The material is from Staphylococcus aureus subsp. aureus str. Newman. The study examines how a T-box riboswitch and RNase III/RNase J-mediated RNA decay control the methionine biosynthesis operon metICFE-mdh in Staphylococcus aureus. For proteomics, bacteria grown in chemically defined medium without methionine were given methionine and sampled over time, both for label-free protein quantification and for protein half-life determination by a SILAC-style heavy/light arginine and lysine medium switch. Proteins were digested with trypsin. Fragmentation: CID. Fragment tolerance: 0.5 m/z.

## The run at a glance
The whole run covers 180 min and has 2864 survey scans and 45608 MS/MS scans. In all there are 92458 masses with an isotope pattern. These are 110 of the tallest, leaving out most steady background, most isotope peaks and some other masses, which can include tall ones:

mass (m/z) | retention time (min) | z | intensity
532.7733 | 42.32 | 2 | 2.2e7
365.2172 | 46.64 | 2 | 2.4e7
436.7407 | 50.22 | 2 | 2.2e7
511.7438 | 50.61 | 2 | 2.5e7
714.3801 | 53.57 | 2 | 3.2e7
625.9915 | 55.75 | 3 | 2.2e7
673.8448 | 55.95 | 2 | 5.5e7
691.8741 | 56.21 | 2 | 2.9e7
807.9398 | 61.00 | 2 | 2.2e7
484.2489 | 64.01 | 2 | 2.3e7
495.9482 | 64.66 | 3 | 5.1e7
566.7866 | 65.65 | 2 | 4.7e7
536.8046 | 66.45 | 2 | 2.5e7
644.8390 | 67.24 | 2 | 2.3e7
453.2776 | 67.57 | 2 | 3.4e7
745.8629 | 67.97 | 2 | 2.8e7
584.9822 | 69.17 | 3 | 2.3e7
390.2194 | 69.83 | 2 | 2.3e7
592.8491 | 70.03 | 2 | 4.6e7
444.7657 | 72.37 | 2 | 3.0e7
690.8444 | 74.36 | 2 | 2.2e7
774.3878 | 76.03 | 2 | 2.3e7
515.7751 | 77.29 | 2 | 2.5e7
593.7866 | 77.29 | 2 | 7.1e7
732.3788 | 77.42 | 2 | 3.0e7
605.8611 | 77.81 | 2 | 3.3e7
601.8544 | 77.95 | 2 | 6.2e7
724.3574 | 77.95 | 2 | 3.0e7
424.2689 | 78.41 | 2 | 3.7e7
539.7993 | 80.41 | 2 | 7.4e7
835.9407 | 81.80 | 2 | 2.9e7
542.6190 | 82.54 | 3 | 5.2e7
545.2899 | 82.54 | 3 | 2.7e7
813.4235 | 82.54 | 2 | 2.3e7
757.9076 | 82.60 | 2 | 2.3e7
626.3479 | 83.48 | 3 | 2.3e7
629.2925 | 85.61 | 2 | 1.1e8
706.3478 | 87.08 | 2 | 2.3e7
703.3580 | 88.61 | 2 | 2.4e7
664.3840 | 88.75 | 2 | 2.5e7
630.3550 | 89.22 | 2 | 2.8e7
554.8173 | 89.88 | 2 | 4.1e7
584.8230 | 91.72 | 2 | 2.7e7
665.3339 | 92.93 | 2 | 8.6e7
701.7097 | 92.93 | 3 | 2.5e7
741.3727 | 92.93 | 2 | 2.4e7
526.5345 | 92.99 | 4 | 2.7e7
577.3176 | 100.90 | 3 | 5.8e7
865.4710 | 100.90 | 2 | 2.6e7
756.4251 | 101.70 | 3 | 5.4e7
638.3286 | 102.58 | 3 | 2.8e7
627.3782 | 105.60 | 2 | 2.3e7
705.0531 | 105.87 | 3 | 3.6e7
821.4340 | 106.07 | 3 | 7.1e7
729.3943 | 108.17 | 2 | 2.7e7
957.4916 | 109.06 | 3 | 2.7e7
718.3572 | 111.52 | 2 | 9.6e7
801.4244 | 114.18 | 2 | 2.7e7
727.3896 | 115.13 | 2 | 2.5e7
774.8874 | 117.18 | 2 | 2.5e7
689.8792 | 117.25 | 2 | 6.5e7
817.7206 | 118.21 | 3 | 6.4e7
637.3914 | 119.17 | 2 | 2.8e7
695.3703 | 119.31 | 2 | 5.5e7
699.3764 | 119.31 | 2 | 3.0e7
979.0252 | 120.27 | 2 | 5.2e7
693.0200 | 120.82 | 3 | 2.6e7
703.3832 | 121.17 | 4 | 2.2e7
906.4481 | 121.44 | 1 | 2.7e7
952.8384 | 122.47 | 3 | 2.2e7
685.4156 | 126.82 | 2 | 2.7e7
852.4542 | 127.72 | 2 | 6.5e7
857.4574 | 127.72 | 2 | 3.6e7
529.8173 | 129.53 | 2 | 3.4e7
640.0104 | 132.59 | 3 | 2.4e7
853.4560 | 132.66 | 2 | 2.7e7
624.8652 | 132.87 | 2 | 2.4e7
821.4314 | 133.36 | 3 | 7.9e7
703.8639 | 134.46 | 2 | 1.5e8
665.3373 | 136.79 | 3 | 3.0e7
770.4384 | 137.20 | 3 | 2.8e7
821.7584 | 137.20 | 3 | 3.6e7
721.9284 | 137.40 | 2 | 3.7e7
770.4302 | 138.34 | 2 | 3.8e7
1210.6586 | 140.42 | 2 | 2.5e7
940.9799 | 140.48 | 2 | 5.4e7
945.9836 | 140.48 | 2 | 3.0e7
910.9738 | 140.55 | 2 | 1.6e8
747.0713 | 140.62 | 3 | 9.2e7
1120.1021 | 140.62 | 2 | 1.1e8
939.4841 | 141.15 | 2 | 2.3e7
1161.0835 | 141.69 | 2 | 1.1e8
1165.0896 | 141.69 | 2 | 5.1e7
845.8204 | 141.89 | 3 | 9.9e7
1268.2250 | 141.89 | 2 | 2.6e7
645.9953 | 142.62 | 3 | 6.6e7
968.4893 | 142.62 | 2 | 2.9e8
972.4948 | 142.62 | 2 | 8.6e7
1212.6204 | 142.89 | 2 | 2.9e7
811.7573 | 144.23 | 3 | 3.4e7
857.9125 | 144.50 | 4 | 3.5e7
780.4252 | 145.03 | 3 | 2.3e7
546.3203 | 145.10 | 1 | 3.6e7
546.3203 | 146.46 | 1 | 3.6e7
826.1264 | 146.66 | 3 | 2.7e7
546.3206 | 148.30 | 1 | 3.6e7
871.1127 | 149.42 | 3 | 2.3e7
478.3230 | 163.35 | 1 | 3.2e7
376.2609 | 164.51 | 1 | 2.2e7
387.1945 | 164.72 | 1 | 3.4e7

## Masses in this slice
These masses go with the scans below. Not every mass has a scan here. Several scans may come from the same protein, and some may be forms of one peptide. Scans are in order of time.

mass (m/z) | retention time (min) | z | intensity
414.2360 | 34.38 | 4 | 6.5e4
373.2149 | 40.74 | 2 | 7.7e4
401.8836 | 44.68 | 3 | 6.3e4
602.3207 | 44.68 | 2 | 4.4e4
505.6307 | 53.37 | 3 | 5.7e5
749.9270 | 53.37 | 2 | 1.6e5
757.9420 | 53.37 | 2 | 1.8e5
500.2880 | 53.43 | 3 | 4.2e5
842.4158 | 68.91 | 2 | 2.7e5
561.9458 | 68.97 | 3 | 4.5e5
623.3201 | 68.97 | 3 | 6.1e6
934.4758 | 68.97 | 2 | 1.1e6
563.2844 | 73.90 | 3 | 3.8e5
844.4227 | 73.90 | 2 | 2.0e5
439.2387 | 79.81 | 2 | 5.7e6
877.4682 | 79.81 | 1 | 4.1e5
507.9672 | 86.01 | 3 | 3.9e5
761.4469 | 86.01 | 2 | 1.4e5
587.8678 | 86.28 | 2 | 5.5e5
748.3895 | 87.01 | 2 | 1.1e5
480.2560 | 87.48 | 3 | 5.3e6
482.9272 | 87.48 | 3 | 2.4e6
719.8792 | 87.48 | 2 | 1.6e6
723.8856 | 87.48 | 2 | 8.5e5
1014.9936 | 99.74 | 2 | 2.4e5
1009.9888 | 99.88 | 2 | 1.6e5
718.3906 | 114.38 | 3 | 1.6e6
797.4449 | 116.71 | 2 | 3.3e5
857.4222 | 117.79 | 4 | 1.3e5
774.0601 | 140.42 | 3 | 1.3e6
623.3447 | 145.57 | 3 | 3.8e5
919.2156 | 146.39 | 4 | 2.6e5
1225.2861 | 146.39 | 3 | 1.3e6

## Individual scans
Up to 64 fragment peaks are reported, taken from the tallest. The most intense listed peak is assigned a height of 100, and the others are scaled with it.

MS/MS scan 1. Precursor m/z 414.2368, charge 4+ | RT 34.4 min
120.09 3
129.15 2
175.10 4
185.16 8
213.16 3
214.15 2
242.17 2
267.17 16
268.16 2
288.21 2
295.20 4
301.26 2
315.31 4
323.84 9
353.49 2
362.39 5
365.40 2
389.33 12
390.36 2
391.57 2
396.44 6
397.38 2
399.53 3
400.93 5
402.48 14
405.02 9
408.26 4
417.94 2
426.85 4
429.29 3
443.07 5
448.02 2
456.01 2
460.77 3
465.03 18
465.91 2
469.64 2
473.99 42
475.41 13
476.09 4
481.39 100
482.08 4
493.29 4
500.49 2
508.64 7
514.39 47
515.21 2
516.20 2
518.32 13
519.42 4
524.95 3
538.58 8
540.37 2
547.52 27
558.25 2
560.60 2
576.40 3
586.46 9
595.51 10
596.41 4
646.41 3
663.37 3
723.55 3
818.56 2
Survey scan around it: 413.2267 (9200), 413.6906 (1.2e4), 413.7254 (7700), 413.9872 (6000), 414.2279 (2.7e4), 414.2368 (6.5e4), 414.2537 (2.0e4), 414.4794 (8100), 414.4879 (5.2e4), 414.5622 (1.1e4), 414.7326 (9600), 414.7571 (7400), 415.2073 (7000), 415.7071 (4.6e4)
Plausible peptides: no peptide assigned

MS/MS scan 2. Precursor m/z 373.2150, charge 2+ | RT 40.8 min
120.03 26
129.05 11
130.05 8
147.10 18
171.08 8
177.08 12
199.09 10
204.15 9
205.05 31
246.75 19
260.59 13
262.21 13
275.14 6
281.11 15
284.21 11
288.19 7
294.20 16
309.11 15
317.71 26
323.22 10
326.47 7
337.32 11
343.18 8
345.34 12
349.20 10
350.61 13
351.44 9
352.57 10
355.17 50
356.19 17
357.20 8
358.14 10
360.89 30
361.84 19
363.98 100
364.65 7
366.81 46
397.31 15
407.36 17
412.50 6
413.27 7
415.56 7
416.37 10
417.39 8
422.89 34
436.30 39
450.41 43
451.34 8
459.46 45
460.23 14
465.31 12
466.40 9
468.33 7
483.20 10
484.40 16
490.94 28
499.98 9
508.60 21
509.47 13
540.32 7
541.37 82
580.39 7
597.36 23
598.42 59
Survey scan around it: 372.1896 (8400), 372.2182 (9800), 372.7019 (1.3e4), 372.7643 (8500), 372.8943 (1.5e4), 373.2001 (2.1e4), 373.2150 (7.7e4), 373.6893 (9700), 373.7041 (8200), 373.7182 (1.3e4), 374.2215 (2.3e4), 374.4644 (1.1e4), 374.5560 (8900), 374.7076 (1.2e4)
Plausible peptides:
1. FGGSIVR[+10.0083] - 99%
Fragment matches: {"a2": 177.08, "b2": 205.05, "b3": 262.21, "y2": 284.21, "b4": 349.20, "prec-H2O²⁺": 363.98, "y3": 397.31, "y4": 484.40, "y5": 541.37, "y6-H2O": 580.39, "y6": 598.42}

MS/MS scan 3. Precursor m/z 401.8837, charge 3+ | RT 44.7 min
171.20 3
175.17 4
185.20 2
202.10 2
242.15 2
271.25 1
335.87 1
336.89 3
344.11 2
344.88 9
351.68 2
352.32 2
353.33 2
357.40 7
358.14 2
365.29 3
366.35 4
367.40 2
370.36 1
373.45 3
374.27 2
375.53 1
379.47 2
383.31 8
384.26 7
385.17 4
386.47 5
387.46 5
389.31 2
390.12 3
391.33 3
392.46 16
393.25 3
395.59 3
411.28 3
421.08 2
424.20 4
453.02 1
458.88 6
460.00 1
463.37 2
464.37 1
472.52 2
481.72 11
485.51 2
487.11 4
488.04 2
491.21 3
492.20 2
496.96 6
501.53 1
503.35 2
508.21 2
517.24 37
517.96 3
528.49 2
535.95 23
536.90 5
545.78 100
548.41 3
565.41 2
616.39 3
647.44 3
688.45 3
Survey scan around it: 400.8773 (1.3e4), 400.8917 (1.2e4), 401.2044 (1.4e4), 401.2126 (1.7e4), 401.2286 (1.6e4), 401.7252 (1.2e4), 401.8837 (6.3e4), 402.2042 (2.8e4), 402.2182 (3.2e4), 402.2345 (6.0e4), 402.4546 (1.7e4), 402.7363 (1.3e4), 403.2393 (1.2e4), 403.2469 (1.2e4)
Plausible peptides:
1. IGADTVVHPER[+10.0083] - 99%
Fragment matches: {"b2": 171.20, "y1": 185.20, "b4": 357.40, "y3": 411.28, "y8²⁺": 481.72, "y9²⁺": 517.24, "y10²⁺": 545.78, "y4": 548.41, "y5": 647.44}

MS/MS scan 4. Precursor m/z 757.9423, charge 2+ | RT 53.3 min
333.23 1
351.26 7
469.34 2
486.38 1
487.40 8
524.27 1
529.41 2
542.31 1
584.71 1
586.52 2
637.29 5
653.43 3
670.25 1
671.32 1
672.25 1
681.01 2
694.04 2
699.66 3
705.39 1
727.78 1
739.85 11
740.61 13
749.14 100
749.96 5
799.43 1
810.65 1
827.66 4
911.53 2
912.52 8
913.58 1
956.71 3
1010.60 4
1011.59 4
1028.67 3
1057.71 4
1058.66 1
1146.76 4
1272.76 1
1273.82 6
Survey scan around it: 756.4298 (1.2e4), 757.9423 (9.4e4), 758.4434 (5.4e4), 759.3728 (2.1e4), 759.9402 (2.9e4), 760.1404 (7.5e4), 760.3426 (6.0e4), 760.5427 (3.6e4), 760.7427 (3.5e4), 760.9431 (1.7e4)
Plausible peptides:
1. QLSETEQLVK[+8.0142]PVK[+8.0142] - 99%
Fragment matches: {"y3": 351.26, "y4": 487.40, "b5-NH3": 542.31, "y5": 586.52, "b12²⁺": 681.01, "y12²⁺": 694.04, "y6": 699.66, "prec-H2O²⁺": 749.14, "b7-NH3": 799.43, "y7": 827.66, "b8-H2O": 911.53, "b8-NH3": 912.52, "b8-NH3 iso1": 913.58, "y8": 956.71, "b9-H2O": 1010.60, "b9-NH3": 1011.59, "b9": 1028.67, "y9": 1057.71, "y9 iso1": 1058.66, "b10-H2O": 1146.76, "y11": 1273.82}

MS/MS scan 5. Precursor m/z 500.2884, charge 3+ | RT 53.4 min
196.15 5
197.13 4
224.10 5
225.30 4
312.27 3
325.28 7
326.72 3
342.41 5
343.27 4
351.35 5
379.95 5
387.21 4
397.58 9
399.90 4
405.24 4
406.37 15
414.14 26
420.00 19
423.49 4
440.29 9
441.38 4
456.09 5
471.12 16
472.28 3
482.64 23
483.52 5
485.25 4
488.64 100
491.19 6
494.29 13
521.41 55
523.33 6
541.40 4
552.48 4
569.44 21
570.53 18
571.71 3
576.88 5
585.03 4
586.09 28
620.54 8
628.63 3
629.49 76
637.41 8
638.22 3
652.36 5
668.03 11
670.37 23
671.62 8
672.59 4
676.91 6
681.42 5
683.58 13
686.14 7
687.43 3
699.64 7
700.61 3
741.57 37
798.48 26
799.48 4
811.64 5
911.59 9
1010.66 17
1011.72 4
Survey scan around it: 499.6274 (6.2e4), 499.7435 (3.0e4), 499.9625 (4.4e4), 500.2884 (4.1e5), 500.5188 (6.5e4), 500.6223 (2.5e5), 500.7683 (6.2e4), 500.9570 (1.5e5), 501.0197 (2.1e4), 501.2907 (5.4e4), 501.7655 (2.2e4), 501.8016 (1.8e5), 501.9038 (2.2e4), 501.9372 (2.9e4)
Compared with scan 4, this peptide measures about 16.03 Da lighter. Moved by the same mass, divided by the ion's charge: that scan's y6 to 683.58, y7 to 811.64, y12²⁺ to 686.14.
Plausible peptides:
1. QLSETEQLVKPVK - 99%
Fragment matches: {"b3-NH3": 312.27, "y3-H2O": 325.28, "y7²⁺": 406.37, "y11³⁺": 420.00, "b4-H2O": 440.29, "y8²⁺": 471.12, "y9²⁺": 521.41, "b5-H2O": 541.40, "y5-H2O": 552.48, "y10²⁺": 586.09, "y11-H2O²⁺": 620.54, "y11²⁺": 629.49, "b12-H2O²⁺": 668.03, "b6-H2O": 670.37, "y6": 683.58, "y12²⁺": 686.14, "b7-H2O": 798.48, "b7-H2O iso1": 799.48, "y7": 811.64, "b8-H2O": 911.59, "b9-H2O": 1010.66, "b9-H2O iso1": 1011.72}

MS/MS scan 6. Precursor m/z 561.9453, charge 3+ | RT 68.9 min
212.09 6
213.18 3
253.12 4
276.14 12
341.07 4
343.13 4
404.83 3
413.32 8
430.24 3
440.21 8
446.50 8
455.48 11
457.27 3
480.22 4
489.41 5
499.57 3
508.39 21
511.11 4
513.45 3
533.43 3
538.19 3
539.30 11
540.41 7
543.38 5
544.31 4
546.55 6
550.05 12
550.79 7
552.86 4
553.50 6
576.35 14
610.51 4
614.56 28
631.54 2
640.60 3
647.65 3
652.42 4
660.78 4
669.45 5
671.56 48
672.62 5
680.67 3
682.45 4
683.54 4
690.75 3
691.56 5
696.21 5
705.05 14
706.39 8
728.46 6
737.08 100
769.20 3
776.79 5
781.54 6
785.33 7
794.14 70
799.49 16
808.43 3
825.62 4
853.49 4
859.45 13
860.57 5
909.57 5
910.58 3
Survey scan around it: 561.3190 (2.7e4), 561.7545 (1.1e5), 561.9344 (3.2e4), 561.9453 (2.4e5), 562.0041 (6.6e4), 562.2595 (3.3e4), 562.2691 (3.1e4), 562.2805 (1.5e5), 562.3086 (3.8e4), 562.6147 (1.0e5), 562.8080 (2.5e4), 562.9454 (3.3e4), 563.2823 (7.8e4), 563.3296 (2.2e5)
Plausible peptides:
1. PNMNVIRPADGNETR - 99%
Fragment matches: {"b2": 212.09, "y2": 276.14, "b3": 343.13, "y8²⁺": 430.24, "b4-NH3": 440.21, "b4": 457.27, "y9²⁺": 508.39, "b5-NH3": 539.30, "y5": 576.35, "y11²⁺": 614.56, "b6": 669.45, "y12²⁺": 671.56, "b13²⁺": 705.05, "y13²⁺": 737.08, "y14²⁺": 794.14, "y8": 859.45, "y8 iso1": 860.57}

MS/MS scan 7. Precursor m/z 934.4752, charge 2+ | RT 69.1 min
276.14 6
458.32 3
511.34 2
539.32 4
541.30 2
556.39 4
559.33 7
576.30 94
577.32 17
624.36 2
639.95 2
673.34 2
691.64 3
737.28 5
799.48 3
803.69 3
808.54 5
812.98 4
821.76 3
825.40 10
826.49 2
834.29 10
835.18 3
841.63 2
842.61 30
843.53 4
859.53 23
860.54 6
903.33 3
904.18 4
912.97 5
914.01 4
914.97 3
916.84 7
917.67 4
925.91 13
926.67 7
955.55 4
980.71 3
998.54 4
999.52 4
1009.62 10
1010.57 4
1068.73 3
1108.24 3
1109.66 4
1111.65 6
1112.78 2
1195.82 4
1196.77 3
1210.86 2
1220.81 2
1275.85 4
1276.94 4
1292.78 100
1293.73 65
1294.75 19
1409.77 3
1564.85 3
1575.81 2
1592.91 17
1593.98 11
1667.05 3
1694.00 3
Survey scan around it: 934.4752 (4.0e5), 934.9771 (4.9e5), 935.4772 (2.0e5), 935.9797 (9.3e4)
Against scan 6, this peptide measures about 184.12 Da heavier. The two peak together, so the shorter may have broken off the longer in the ion source. The peaks in common include scan 6's y2, y5 and y8.
Plausible peptides:
1. AIPNMNVIRPADGNETR - 90%
Fragment matches: {"y2": 276.14, "y5-NH3": 559.33, "y5": 576.30, "y5 iso1": 577.32, "b6-NH3": 624.36, "y6-H2O": 673.34, "y15²⁺": 842.61, "y8": 859.53, "y8 iso1": 860.54, "y9-NH3": 998.54, "b9": 1009.62, "b9 iso1": 1010.57, "y10-NH3": 1111.65, "y10-NH3 iso1": 1112.78, "b12-NH3": 1275.85, "b12": 1292.78, "b12 iso1": 1293.73, "a15": 1564.85, "b15-NH3": 1575.81, "b15": 1592.91, "b15 iso1": 1593.98, "b16": 1694.00}

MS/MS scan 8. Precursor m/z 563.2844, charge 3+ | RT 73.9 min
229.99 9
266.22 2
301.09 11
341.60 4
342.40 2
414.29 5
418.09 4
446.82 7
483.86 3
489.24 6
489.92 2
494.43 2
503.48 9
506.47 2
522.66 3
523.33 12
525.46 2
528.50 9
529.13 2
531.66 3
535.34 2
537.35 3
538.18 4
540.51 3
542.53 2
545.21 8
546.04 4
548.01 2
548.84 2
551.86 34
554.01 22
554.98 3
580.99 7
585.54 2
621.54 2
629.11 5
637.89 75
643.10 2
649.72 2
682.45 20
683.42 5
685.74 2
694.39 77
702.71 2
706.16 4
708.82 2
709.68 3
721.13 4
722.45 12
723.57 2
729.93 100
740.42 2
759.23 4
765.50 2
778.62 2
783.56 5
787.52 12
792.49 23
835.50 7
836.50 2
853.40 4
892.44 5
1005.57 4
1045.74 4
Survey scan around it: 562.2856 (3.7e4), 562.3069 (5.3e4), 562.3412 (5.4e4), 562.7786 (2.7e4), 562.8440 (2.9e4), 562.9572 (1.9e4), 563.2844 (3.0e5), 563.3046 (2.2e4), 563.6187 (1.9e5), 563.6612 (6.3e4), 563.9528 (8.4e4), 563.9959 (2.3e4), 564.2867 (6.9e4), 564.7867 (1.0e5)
Plausible peptides:
1. NDALNDPLITDDHVK[+8.0142] - 99%
Fragment matches: {"b2": 229.99, "b3": 301.09, "b4": 414.29, "b9²⁺": 483.86, "y4": 506.47, "y9²⁺": 523.33, "b5": 528.50, "y10²⁺": 580.99, "y5": 621.54, "y11²⁺": 637.89, "y12²⁺": 694.39, "y6": 722.45, "y6 iso1": 723.57, "y13²⁺": 729.93, "b7": 740.42, "y14²⁺": 787.52, "b8": 853.40, "y9": 1045.74}

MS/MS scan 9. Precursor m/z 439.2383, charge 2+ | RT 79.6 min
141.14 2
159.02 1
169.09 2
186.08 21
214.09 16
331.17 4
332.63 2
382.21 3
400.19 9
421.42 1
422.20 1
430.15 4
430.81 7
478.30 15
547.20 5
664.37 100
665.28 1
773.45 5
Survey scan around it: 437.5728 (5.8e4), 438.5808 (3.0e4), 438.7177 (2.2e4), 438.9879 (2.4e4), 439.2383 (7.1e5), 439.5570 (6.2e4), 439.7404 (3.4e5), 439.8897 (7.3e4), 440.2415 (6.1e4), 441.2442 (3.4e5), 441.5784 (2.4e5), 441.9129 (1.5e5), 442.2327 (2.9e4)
Plausible peptides:
1. NVWFGVR - 99%
Fragment matches: {"imm W": 159.02, "a2": 186.08, "b2": 214.09, "y3": 331.17, "b3": 400.19, "prec-H2O²⁺": 430.15, "y4": 478.30, "b4": 547.20, "y5": 664.37, "y5 iso1": 665.28}

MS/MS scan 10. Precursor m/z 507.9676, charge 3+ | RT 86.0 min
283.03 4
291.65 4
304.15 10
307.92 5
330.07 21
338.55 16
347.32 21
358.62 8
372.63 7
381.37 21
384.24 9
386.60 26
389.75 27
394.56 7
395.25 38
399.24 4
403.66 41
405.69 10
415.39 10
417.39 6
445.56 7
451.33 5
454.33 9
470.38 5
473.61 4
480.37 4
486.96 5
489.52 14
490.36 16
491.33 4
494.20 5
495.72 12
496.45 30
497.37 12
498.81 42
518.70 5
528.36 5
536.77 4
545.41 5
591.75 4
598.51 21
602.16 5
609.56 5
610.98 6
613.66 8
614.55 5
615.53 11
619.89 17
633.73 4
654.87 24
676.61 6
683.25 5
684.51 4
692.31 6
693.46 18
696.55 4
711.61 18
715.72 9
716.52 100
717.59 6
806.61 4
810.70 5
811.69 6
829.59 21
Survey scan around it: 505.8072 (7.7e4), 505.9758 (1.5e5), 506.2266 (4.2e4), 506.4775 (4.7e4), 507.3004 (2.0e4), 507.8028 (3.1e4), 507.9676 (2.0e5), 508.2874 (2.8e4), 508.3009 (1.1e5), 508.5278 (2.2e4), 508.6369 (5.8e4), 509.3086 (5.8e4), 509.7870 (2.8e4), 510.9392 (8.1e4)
Plausible peptides:
1. GR[+10.0083]LNNQITSIIFK[+8.0142] - 99%
Fragment matches: {"b6²⁺": 347.32, "b7²⁺": 403.66, "y3": 415.39, "b4": 451.33, "b8²⁺": 454.33, "y4": 528.36, "b11²⁺": 610.98, "y5": 615.53, "b12²⁺": 684.51, "b6": 693.46, "y6": 716.52, "y6 iso1": 717.59, "b7": 806.61, "y7": 829.59}

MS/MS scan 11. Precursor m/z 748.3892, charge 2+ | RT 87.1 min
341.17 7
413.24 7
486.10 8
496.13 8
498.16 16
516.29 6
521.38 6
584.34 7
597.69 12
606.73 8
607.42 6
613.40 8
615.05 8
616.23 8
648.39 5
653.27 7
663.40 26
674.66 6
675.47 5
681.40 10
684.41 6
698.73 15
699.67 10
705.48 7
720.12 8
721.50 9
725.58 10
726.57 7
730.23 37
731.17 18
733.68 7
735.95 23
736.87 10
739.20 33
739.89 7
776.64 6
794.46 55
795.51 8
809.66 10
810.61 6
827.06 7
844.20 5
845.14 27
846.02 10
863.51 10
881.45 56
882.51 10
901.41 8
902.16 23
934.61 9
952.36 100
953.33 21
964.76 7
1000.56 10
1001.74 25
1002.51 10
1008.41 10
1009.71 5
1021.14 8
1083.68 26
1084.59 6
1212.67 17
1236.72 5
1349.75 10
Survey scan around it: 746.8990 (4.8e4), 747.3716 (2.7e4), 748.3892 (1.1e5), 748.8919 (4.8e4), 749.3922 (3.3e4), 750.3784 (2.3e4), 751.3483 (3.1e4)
Plausible peptides:
1. VAIEMASPLGWH[+57.0215]K - 90%
Fragment matches: {"y2": 341.17, "b4": 413.24, "a5": 516.29, "y4": 584.34, "y10²⁺": 606.73, "y11²⁺": 663.40, "b7-H2O": 684.41, "prec-H2O²⁺": 739.20, "y6": 794.46, "y6 iso1": 795.51, "y7-H2O": 863.51, "y7": 881.45, "y7 iso1": 882.51, "y8-H2O": 934.61, "y8": 952.36, "y8 iso1": 953.33, "y9": 1083.68, "y9 iso1": 1084.59, "y10": 1212.67, "b12": 1349.75}

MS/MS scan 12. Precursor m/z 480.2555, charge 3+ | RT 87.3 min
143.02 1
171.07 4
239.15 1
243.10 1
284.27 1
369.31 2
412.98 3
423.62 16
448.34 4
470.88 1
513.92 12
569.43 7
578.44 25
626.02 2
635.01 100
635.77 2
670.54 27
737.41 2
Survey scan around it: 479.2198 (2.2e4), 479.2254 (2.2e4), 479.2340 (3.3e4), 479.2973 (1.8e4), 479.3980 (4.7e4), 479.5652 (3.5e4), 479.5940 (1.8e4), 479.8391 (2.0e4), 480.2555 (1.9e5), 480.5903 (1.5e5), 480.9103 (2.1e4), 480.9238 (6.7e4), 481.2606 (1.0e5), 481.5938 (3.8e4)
Plausible peptides:
1. VAIEMASPLGWHK - 99%
Fragment matches: {"b2": 171.07, "y6²⁺": 369.31, "y7²⁺": 412.98, "y11³⁺": 423.62, "y9²⁺": 513.92, "y10²⁺ or b11²⁺": 578.44, "y11²⁺": 635.01, "y12²⁺": 670.54, "y6": 737.41}

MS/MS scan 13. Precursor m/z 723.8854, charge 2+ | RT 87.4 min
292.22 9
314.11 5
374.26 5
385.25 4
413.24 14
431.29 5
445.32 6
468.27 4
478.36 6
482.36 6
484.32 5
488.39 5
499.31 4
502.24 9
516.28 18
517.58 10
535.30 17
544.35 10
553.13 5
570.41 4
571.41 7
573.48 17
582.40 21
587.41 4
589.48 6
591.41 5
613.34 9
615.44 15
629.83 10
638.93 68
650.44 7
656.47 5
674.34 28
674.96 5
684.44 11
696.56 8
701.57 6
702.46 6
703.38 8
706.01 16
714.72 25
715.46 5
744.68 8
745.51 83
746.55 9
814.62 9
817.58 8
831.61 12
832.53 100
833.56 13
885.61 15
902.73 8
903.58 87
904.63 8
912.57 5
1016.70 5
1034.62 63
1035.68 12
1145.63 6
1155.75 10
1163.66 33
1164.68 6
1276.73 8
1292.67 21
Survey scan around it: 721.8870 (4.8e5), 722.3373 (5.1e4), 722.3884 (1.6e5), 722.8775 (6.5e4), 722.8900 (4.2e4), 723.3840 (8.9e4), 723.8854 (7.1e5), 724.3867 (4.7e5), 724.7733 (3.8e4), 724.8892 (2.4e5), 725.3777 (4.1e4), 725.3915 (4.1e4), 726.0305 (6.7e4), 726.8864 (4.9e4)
Compared with scan 11, this peptide measures about 49.01 Da lighter. The peaks in common include scan 11's b4. Shifted by that mass: scan 11's y2 to 292.22, y4 to 535.30, y6 to 745.51, y7 to 832.53, y8 to 903.58.
Plausible peptides:
1. VAIEMASPLGWHK[+8.0142] - 99%
Fragment matches: {"y2": 292.22, "a4": 385.25, "b4": 413.24, "y3": 478.36, "a5": 516.28, "y4": 535.30, "b5": 544.35, "y10-H2O²⁺": 573.48, "y10²⁺": 582.40, "a6": 587.41, "b6": 615.44, "y11²⁺": 638.93, "y12²⁺ or a7": 674.34, "b7-H2O": 684.44, "b7": 702.46, "y6": 745.51, "y6 iso1": 746.55, "y7": 832.53, "y7 iso1": 833.56, "y8-H2O": 885.61, "y8": 903.58, "y8 iso1": 904.63, "b9": 912.57, "y9-H2O": 1016.70, "y9": 1034.62, "y9 iso1": 1035.68, "y10-H2O": 1145.63, "b11": 1155.75, "y10": 1163.66, "y10 iso1": 1164.68, "y11": 1276.73, "b12": 1292.67}

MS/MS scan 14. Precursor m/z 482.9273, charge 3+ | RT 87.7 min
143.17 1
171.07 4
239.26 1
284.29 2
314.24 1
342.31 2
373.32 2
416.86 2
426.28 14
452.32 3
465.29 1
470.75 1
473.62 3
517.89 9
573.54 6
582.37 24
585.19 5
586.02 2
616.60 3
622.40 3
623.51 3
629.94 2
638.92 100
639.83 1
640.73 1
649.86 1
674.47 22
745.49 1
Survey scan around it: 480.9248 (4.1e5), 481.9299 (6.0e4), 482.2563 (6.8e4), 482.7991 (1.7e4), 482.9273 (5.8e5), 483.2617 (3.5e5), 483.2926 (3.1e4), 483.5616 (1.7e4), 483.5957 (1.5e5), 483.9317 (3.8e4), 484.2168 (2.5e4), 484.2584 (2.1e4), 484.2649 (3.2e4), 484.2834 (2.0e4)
Same neutral mass as scan 13, in a different charge state and at about the same time. Shared peaks include that scan's y6, y10²⁺ and y11²⁺.
Plausible peptides:
1. VAIEMASPLGWHK[+8.0142] - 99%
Fragment matches: {"b2": 171.07, "y11³⁺": 426.28, "y8²⁺": 452.32, "y9²⁺": 517.89, "y10-H2O²⁺": 573.54, "y10²⁺": 582.37, "y11²⁺": 638.92, "y12²⁺": 674.47, "y6": 745.49}

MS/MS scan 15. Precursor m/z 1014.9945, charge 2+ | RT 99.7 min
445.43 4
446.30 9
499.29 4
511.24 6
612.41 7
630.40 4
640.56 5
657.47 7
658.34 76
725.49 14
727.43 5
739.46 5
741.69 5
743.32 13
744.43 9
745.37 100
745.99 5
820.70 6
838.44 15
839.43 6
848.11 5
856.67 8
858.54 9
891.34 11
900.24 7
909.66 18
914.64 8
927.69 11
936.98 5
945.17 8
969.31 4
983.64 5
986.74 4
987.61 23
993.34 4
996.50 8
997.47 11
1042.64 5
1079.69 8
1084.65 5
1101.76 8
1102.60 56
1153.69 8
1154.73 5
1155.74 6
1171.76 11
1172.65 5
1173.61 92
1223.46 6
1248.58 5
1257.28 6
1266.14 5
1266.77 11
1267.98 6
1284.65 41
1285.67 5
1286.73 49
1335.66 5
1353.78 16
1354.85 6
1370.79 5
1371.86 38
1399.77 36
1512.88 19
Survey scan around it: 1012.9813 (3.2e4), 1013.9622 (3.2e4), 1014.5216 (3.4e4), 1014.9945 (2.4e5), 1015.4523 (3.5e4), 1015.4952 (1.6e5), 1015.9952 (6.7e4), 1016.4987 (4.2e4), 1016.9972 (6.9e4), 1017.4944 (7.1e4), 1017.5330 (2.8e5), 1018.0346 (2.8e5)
Plausible peptides:
1. TETGQILLADEISPDTC[+57.0215]R[+10.0083] - 99%
Fragment matches: {"y3": 446.30, "b5-H2O": 499.29, "b6-H2O": 612.41, "b6": 630.40, "y5": 658.34, "b7-H2O": 725.49, "y6-H2O": 727.43, "b7": 743.32, "y6": 745.37, "b8-H2O": 838.44, "b8-H2O iso1": 839.43, "b8": 856.67, "y7": 858.54, "y16-H2O²⁺": 891.34, "y16²⁺": 900.24, "b9-H2O": 909.66, "b9": 927.69, "y8": 987.61, "b10": 1042.64, "y9-H2O": 1084.65, "y9": 1102.60, "b11-H2O": 1153.69, "y10-H2O": 1155.74, "b11": 1171.76, "b11 iso1": 1172.65, "y10": 1173.61, "b12-H2O": 1266.77, "b12": 1284.65, "b12 iso1": 1285.67, "y11": 1286.73, "b13-H2O": 1353.78, "b13": 1371.86, "y12": 1399.77, "y13": 1512.88}

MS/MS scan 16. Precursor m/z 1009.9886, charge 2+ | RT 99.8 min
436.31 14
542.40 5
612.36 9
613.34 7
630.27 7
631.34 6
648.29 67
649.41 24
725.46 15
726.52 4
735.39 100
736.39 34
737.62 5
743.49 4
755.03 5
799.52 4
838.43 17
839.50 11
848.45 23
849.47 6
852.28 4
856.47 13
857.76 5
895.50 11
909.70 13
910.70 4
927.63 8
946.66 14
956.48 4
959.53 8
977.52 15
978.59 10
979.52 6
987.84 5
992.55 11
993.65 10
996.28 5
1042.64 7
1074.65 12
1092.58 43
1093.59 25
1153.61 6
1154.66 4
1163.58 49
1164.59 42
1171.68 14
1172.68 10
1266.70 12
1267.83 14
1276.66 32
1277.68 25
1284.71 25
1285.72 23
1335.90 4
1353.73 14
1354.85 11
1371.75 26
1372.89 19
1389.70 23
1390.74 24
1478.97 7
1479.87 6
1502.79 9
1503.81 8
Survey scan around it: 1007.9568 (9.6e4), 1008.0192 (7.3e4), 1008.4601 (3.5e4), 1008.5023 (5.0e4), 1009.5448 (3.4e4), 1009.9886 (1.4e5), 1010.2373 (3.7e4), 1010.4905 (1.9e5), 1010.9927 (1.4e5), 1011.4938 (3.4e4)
Compared with scan 15, the neutral mass is about 10.01 Da lighter. Recurring here: scan 15's b7, b8, b9, b10, b11, b12 and b13. Shifted by that mass: that scan's y3 to 436.31, y5 to 648.29, y6 to 735.39, y7 to 848.45, y8 to 977.52.
Plausible peptides:
1. TETGQILLADEISPDTC[+57.0215]R - 99%
Fragment matches: {"y3": 436.31, "b6-H2O": 612.36, "y5": 648.29, "y5 iso1": 649.41, "b7-H2O": 725.46, "y6": 735.39, "y6 iso1": 736.39, "b7": 743.49, "y7": 848.45, "y7 iso1": 849.47, "b8": 856.47, "b9": 927.63, "y8-H2O or y17²⁺": 959.53, "y8": 977.52, "y8 iso1": 978.59, "b10": 1042.64, "y9": 1092.58, "y9 iso1": 1093.59, "b11-H2O": 1153.61, "y10": 1163.58, "y10 iso1": 1164.59, "b11": 1171.68, "b11 iso1": 1172.68, "b12-H2O": 1266.70, "y11": 1276.66, "y11 iso1": 1277.68, "b12": 1284.71, "b12 iso1": 1285.72, "b13-H2O": 1353.73, "b13-H2O iso1": 1354.85, "b13": 1371.75, "b13 iso1": 1372.89, "y12": 1389.70, "y12 iso1": 1390.74, "y13": 1502.79, "y13 iso1": 1503.81}

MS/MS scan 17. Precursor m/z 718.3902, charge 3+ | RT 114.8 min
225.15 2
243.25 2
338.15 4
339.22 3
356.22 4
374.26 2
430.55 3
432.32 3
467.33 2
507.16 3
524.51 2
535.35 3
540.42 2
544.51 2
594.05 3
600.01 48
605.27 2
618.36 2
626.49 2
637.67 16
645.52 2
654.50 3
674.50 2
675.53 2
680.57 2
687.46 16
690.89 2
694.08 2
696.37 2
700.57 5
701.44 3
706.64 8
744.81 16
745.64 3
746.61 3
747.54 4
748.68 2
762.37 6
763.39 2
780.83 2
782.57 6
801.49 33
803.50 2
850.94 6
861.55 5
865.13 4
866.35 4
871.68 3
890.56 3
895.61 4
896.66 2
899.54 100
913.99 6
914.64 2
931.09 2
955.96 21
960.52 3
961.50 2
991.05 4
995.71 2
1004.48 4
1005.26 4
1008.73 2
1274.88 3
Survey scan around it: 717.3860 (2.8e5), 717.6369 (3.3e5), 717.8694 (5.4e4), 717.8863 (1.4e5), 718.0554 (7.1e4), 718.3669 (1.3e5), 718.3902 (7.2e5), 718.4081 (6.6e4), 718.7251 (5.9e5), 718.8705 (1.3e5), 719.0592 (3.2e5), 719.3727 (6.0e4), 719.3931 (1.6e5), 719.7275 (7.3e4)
Plausible peptides:
1. QNLPVLDVPEDVVEEGVR[+10.0083]K[+8.0142] - 99%
Fragment matches: {"b2": 243.25, "b3-H2O": 338.15, "b3": 356.22, "y16³⁺": 600.01, "y11²⁺ or y17³⁺": 637.67, "y12²⁺": 687.46, "y13²⁺": 744.81, "b7-H2O": 762.37, "b7-H2O iso1": 763.39, "y14²⁺": 801.49, "y15²⁺": 850.94, "b8-H2O": 861.55, "y16²⁺": 899.54, "y17²⁺": 955.96}

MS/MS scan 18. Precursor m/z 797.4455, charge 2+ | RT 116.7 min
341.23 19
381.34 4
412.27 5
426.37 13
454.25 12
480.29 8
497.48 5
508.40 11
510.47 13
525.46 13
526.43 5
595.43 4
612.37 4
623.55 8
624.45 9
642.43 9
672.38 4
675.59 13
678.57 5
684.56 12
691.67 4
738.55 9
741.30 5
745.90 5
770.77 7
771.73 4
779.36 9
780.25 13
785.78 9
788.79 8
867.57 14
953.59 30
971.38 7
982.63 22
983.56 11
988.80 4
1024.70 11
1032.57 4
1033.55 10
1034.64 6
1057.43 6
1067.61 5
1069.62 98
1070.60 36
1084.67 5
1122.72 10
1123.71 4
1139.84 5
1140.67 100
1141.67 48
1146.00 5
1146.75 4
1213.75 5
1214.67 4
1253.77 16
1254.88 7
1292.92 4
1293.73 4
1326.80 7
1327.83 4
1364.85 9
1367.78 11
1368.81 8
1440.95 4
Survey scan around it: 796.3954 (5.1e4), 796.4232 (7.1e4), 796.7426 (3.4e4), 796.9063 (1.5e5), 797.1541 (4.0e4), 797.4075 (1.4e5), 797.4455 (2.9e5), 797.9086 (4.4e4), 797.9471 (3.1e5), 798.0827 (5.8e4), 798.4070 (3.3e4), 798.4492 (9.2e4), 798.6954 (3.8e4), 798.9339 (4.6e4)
Plausible peptides:
1. LLNIASDEDIEILK[+8.0142] - 99%
Fragment matches: {"b3": 341.23, "y3": 381.34, "a4": 426.37, "b4": 454.25, "a5": 497.48, "b5-NH3": 508.40, "y4": 510.47, "b5": 525.46, "b5 iso1": 526.43, "b6-NH3": 595.43, "b6": 612.37, "y5": 623.55, "y12-H2O²⁺": 675.59, "y12²⁺": 684.56, "y6": 738.55, "y7": 867.57, "b9-H2O": 953.59, "y8": 982.63, "y8 iso1": 983.56, "b10-NH3": 1067.61, "y9": 1069.62, "y9 iso1": 1070.60, "b10": 1084.67, "y10-H2O": 1122.72, "y10": 1140.67, "y10 iso1": 1141.67, "b11": 1213.75, "b11 iso1": 1214.67, "y11": 1253.77, "y11 iso1": 1254.88, "b12": 1326.80, "b12 iso1": 1327.83, "y12": 1367.78, "y12 iso1": 1368.81}

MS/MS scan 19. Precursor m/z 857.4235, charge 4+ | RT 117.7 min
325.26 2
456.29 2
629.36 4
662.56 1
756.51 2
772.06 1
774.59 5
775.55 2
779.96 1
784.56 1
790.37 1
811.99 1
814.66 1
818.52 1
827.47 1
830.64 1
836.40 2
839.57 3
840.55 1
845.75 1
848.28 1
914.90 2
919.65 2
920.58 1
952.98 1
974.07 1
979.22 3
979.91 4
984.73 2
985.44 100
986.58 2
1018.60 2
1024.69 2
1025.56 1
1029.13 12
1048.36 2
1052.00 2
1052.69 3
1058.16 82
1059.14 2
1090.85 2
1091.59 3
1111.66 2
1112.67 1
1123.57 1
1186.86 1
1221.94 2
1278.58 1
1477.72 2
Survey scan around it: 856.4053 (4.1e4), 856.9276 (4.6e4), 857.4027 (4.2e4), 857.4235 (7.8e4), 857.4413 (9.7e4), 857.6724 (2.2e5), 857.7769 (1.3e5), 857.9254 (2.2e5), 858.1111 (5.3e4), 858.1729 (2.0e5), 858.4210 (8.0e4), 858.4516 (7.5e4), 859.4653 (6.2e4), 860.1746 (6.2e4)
Plausible peptides:
1. [+57.0215]-VVSMPNWNAFEQQSEEYKESVIPSSVTKR - 85%
2. another sequence or form - 15%
Fragment matches: {"b3-H2O": 325.26, "b4-H2O": 456.29, "y7": 774.59, "y7 iso1": 775.55, "y23³⁺": 914.90, "b8": 985.44, "y26³⁺": 1029.13, "y18²⁺": 1048.36, "y27³⁺": 1058.16, "y21²⁺": 1221.94}

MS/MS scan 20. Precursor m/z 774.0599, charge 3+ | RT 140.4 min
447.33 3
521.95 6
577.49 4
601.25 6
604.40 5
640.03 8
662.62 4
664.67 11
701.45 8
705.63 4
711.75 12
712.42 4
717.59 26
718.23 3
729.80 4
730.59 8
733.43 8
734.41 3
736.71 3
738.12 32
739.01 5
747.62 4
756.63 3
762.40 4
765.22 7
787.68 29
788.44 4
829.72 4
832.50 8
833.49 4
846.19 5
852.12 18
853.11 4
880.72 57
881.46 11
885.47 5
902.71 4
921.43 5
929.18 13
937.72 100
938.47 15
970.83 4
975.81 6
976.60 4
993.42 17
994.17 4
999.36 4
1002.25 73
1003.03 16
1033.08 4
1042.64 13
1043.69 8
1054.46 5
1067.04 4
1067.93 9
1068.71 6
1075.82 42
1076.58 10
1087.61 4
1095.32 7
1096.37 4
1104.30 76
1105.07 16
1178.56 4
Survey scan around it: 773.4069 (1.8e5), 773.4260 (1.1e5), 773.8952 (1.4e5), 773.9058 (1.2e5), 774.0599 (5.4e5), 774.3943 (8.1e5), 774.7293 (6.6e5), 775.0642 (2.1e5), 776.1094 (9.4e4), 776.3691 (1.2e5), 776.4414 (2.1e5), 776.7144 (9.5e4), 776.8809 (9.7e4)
Plausible peptides:
1. LGFENGEVFREPLVEFFYK - 99%
Fragment matches: {"b4": 447.33, "y4": 604.40, "b11²⁺": 640.03, "y10²⁺": 664.67, "y17³⁺": 717.59, "y5": 733.43, "y5 iso1": 734.41, "y11²⁺": 738.12, "y12²⁺": 787.68, "y6": 832.50, "y6 iso1": 833.49, "y13²⁺": 852.12, "y14²⁺": 880.72, "y15²⁺": 937.72, "b9": 993.42, "y16²⁺": 1002.25, "y8": 1042.64, "y8 iso1": 1043.69, "y17²⁺": 1075.82, "b18²⁺": 1087.61, "y18²⁺": 1104.30}

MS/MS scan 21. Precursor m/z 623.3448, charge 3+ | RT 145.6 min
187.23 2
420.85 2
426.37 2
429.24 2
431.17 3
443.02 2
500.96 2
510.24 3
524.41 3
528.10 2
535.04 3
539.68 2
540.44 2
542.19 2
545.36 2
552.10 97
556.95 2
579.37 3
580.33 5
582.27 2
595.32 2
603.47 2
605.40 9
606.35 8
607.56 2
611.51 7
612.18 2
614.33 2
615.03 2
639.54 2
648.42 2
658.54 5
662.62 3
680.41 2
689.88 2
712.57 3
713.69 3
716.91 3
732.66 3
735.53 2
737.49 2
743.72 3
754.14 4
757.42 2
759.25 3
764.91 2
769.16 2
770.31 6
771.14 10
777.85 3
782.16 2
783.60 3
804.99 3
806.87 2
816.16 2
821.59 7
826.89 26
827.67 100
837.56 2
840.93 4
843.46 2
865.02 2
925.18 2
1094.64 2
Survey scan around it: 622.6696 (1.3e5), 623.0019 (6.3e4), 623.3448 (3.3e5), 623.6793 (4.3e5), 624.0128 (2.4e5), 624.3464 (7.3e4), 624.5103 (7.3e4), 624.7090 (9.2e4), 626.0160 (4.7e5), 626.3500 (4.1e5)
Plausible peptides: no peptide assigned

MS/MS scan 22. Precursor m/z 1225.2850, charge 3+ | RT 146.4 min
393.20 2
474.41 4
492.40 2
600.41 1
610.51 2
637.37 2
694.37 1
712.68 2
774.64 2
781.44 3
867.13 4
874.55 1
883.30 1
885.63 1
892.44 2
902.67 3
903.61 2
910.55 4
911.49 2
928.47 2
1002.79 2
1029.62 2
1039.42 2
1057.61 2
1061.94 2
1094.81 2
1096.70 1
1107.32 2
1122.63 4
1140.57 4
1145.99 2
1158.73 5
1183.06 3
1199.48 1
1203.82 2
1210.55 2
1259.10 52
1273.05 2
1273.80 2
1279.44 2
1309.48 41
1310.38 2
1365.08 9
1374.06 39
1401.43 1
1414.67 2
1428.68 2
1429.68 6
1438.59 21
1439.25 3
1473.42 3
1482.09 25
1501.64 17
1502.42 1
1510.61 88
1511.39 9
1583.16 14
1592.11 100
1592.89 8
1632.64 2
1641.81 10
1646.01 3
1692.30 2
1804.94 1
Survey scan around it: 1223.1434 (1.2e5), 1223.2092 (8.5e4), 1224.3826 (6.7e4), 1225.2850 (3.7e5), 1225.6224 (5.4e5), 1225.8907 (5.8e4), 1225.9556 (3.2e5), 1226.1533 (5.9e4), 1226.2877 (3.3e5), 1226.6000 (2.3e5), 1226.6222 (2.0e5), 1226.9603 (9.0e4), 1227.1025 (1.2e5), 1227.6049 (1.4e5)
Plausible peptides:
1. GAYTVYGSEETPEFLLLASGSEVSLAVEAAKDLEK - 99%
Fragment matches: {"b5-H2O": 474.41, "b8-H2O": 781.44, "y17²⁺": 867.13, "y18²⁺": 902.67, "a10": 1029.62, "b10-H2O": 1039.42, "b10": 1057.61, "y30³⁺": 1061.94, "b11-H2O": 1140.57, "y22²⁺": 1145.99, "b11": 1158.73, "y33³⁺": 1183.06, "y23²⁺": 1210.55, "y24²⁺": 1259.10, "y25²⁺": 1309.48, "y26-H2O²⁺": 1365.08, "y26²⁺": 1374.06, "y27²⁺": 1438.59, "y28²⁺": 1482.09, "y29-H2O²⁺ or y14": 1501.64, "y29²⁺": 1510.61, "y30-H2O²⁺": 1583.16, "y30²⁺": 1592.11, "y31²⁺": 1641.81, "y16": 1646.01}

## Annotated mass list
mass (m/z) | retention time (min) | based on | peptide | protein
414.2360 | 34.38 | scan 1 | not assigned | -
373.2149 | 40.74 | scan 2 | FGGSIVR[+10.0083] | Uncharacterized protein (A0A0H3K7D4)
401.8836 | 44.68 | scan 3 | IGADTVVHPER[+10.0083] | Uncharacterized protein (A0A0H3K7D4)
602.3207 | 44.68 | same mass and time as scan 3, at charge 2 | IGADTVVHPER[+10.0083] | Uncharacterized protein (A0A0H3K7D4)
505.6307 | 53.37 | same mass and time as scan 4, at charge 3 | QLSETEQLVK[+8.0142]PVK[+8.0142] | purC
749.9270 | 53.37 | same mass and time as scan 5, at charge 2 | QLSETEQLVKPVK | purC
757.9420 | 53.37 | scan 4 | QLSETEQLVK[+8.0142]PVK[+8.0142] | purC
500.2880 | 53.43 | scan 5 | QLSETEQLVKPVK | purC
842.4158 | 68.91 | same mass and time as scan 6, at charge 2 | PNMNVIRPADGNETR | tkt
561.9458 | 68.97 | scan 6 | PNMNVIRPADGNETR | tkt
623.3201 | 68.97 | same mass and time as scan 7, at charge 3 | AIPNMNVIRPADGNETR | tkt
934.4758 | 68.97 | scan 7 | AIPNMNVIRPADGNETR | tkt
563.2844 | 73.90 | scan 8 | NDALNDPLITDDHVK[+8.0142] | purC
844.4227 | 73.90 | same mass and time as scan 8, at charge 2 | NDALNDPLITDDHVK[+8.0142] | purC
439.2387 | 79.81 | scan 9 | NVWFGVR | tkt
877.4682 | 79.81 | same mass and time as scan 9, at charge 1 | NVWFGVR | tkt
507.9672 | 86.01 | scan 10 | GR[+10.0083]LNNQITSIIFK[+8.0142] | purC
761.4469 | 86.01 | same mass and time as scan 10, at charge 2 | GR[+10.0083]LNNQITSIIFK[+8.0142] | purC
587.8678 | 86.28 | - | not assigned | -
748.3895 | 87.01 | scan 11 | VAIEMASPLGWH[+57.0215]K | tkt
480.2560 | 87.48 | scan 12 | VAIEMASPLGWHK | tkt
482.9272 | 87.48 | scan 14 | VAIEMASPLGWHK[+8.0142] | tkt
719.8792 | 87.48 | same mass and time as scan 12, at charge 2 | VAIEMASPLGWHK | tkt
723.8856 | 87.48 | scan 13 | VAIEMASPLGWHK[+8.0142] | tkt
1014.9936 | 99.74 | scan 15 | TETGQILLADEISPDTC[+57.0215]R[+10.0083] | purC
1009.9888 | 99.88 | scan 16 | TETGQILLADEISPDTC[+57.0215]R | purC
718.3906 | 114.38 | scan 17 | QNLPVLDVPEDVVEEGVR[+10.0083]K[+8.0142] | tkt
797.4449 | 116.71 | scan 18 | LLNIASDEDIEILK[+8.0142] | purC
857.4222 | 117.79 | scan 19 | [+57.0215]-VVSMPNWNAFEQQSEEYKESVIPSSVTKR | tkt
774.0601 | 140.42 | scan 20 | LGFENGEVFREPLVEFFYK | purC
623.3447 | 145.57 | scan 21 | not assigned | -
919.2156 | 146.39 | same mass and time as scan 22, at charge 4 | GAYTVYGSEETPEFLLLASGSEVSLAVEAAKDLEK | tkt
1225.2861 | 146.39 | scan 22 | GAYTVYGSEETPEFLLLASGSEVSLAVEAAKDLEK | tkt

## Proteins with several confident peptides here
- Scans 2 and 3: 2 peptides of Uncharacterized protein (NWMN_0954, A0A0H3K7D4). These scans cover residues 13-19 and 112-122 of its 220 residues.
- Scans 4, 5, 8, 10, 15, 16, 18 and 20: 6 peptides of Phosphoribosylaminoimidazole-succinocarboxamide synthase (purC, A6QFS5). These scans cover residues 44-56, 70-82, 102-149 and 180-197 of its 234 residues.
- Scans 6, 7, 9, 11, 12, 13, 14, 17, 19 and 22: 7 peptides of Transketolase (tkt, P66962). These scans cover residues 403-409, 483-499, 520-573 and 580-621 of its 662 residues.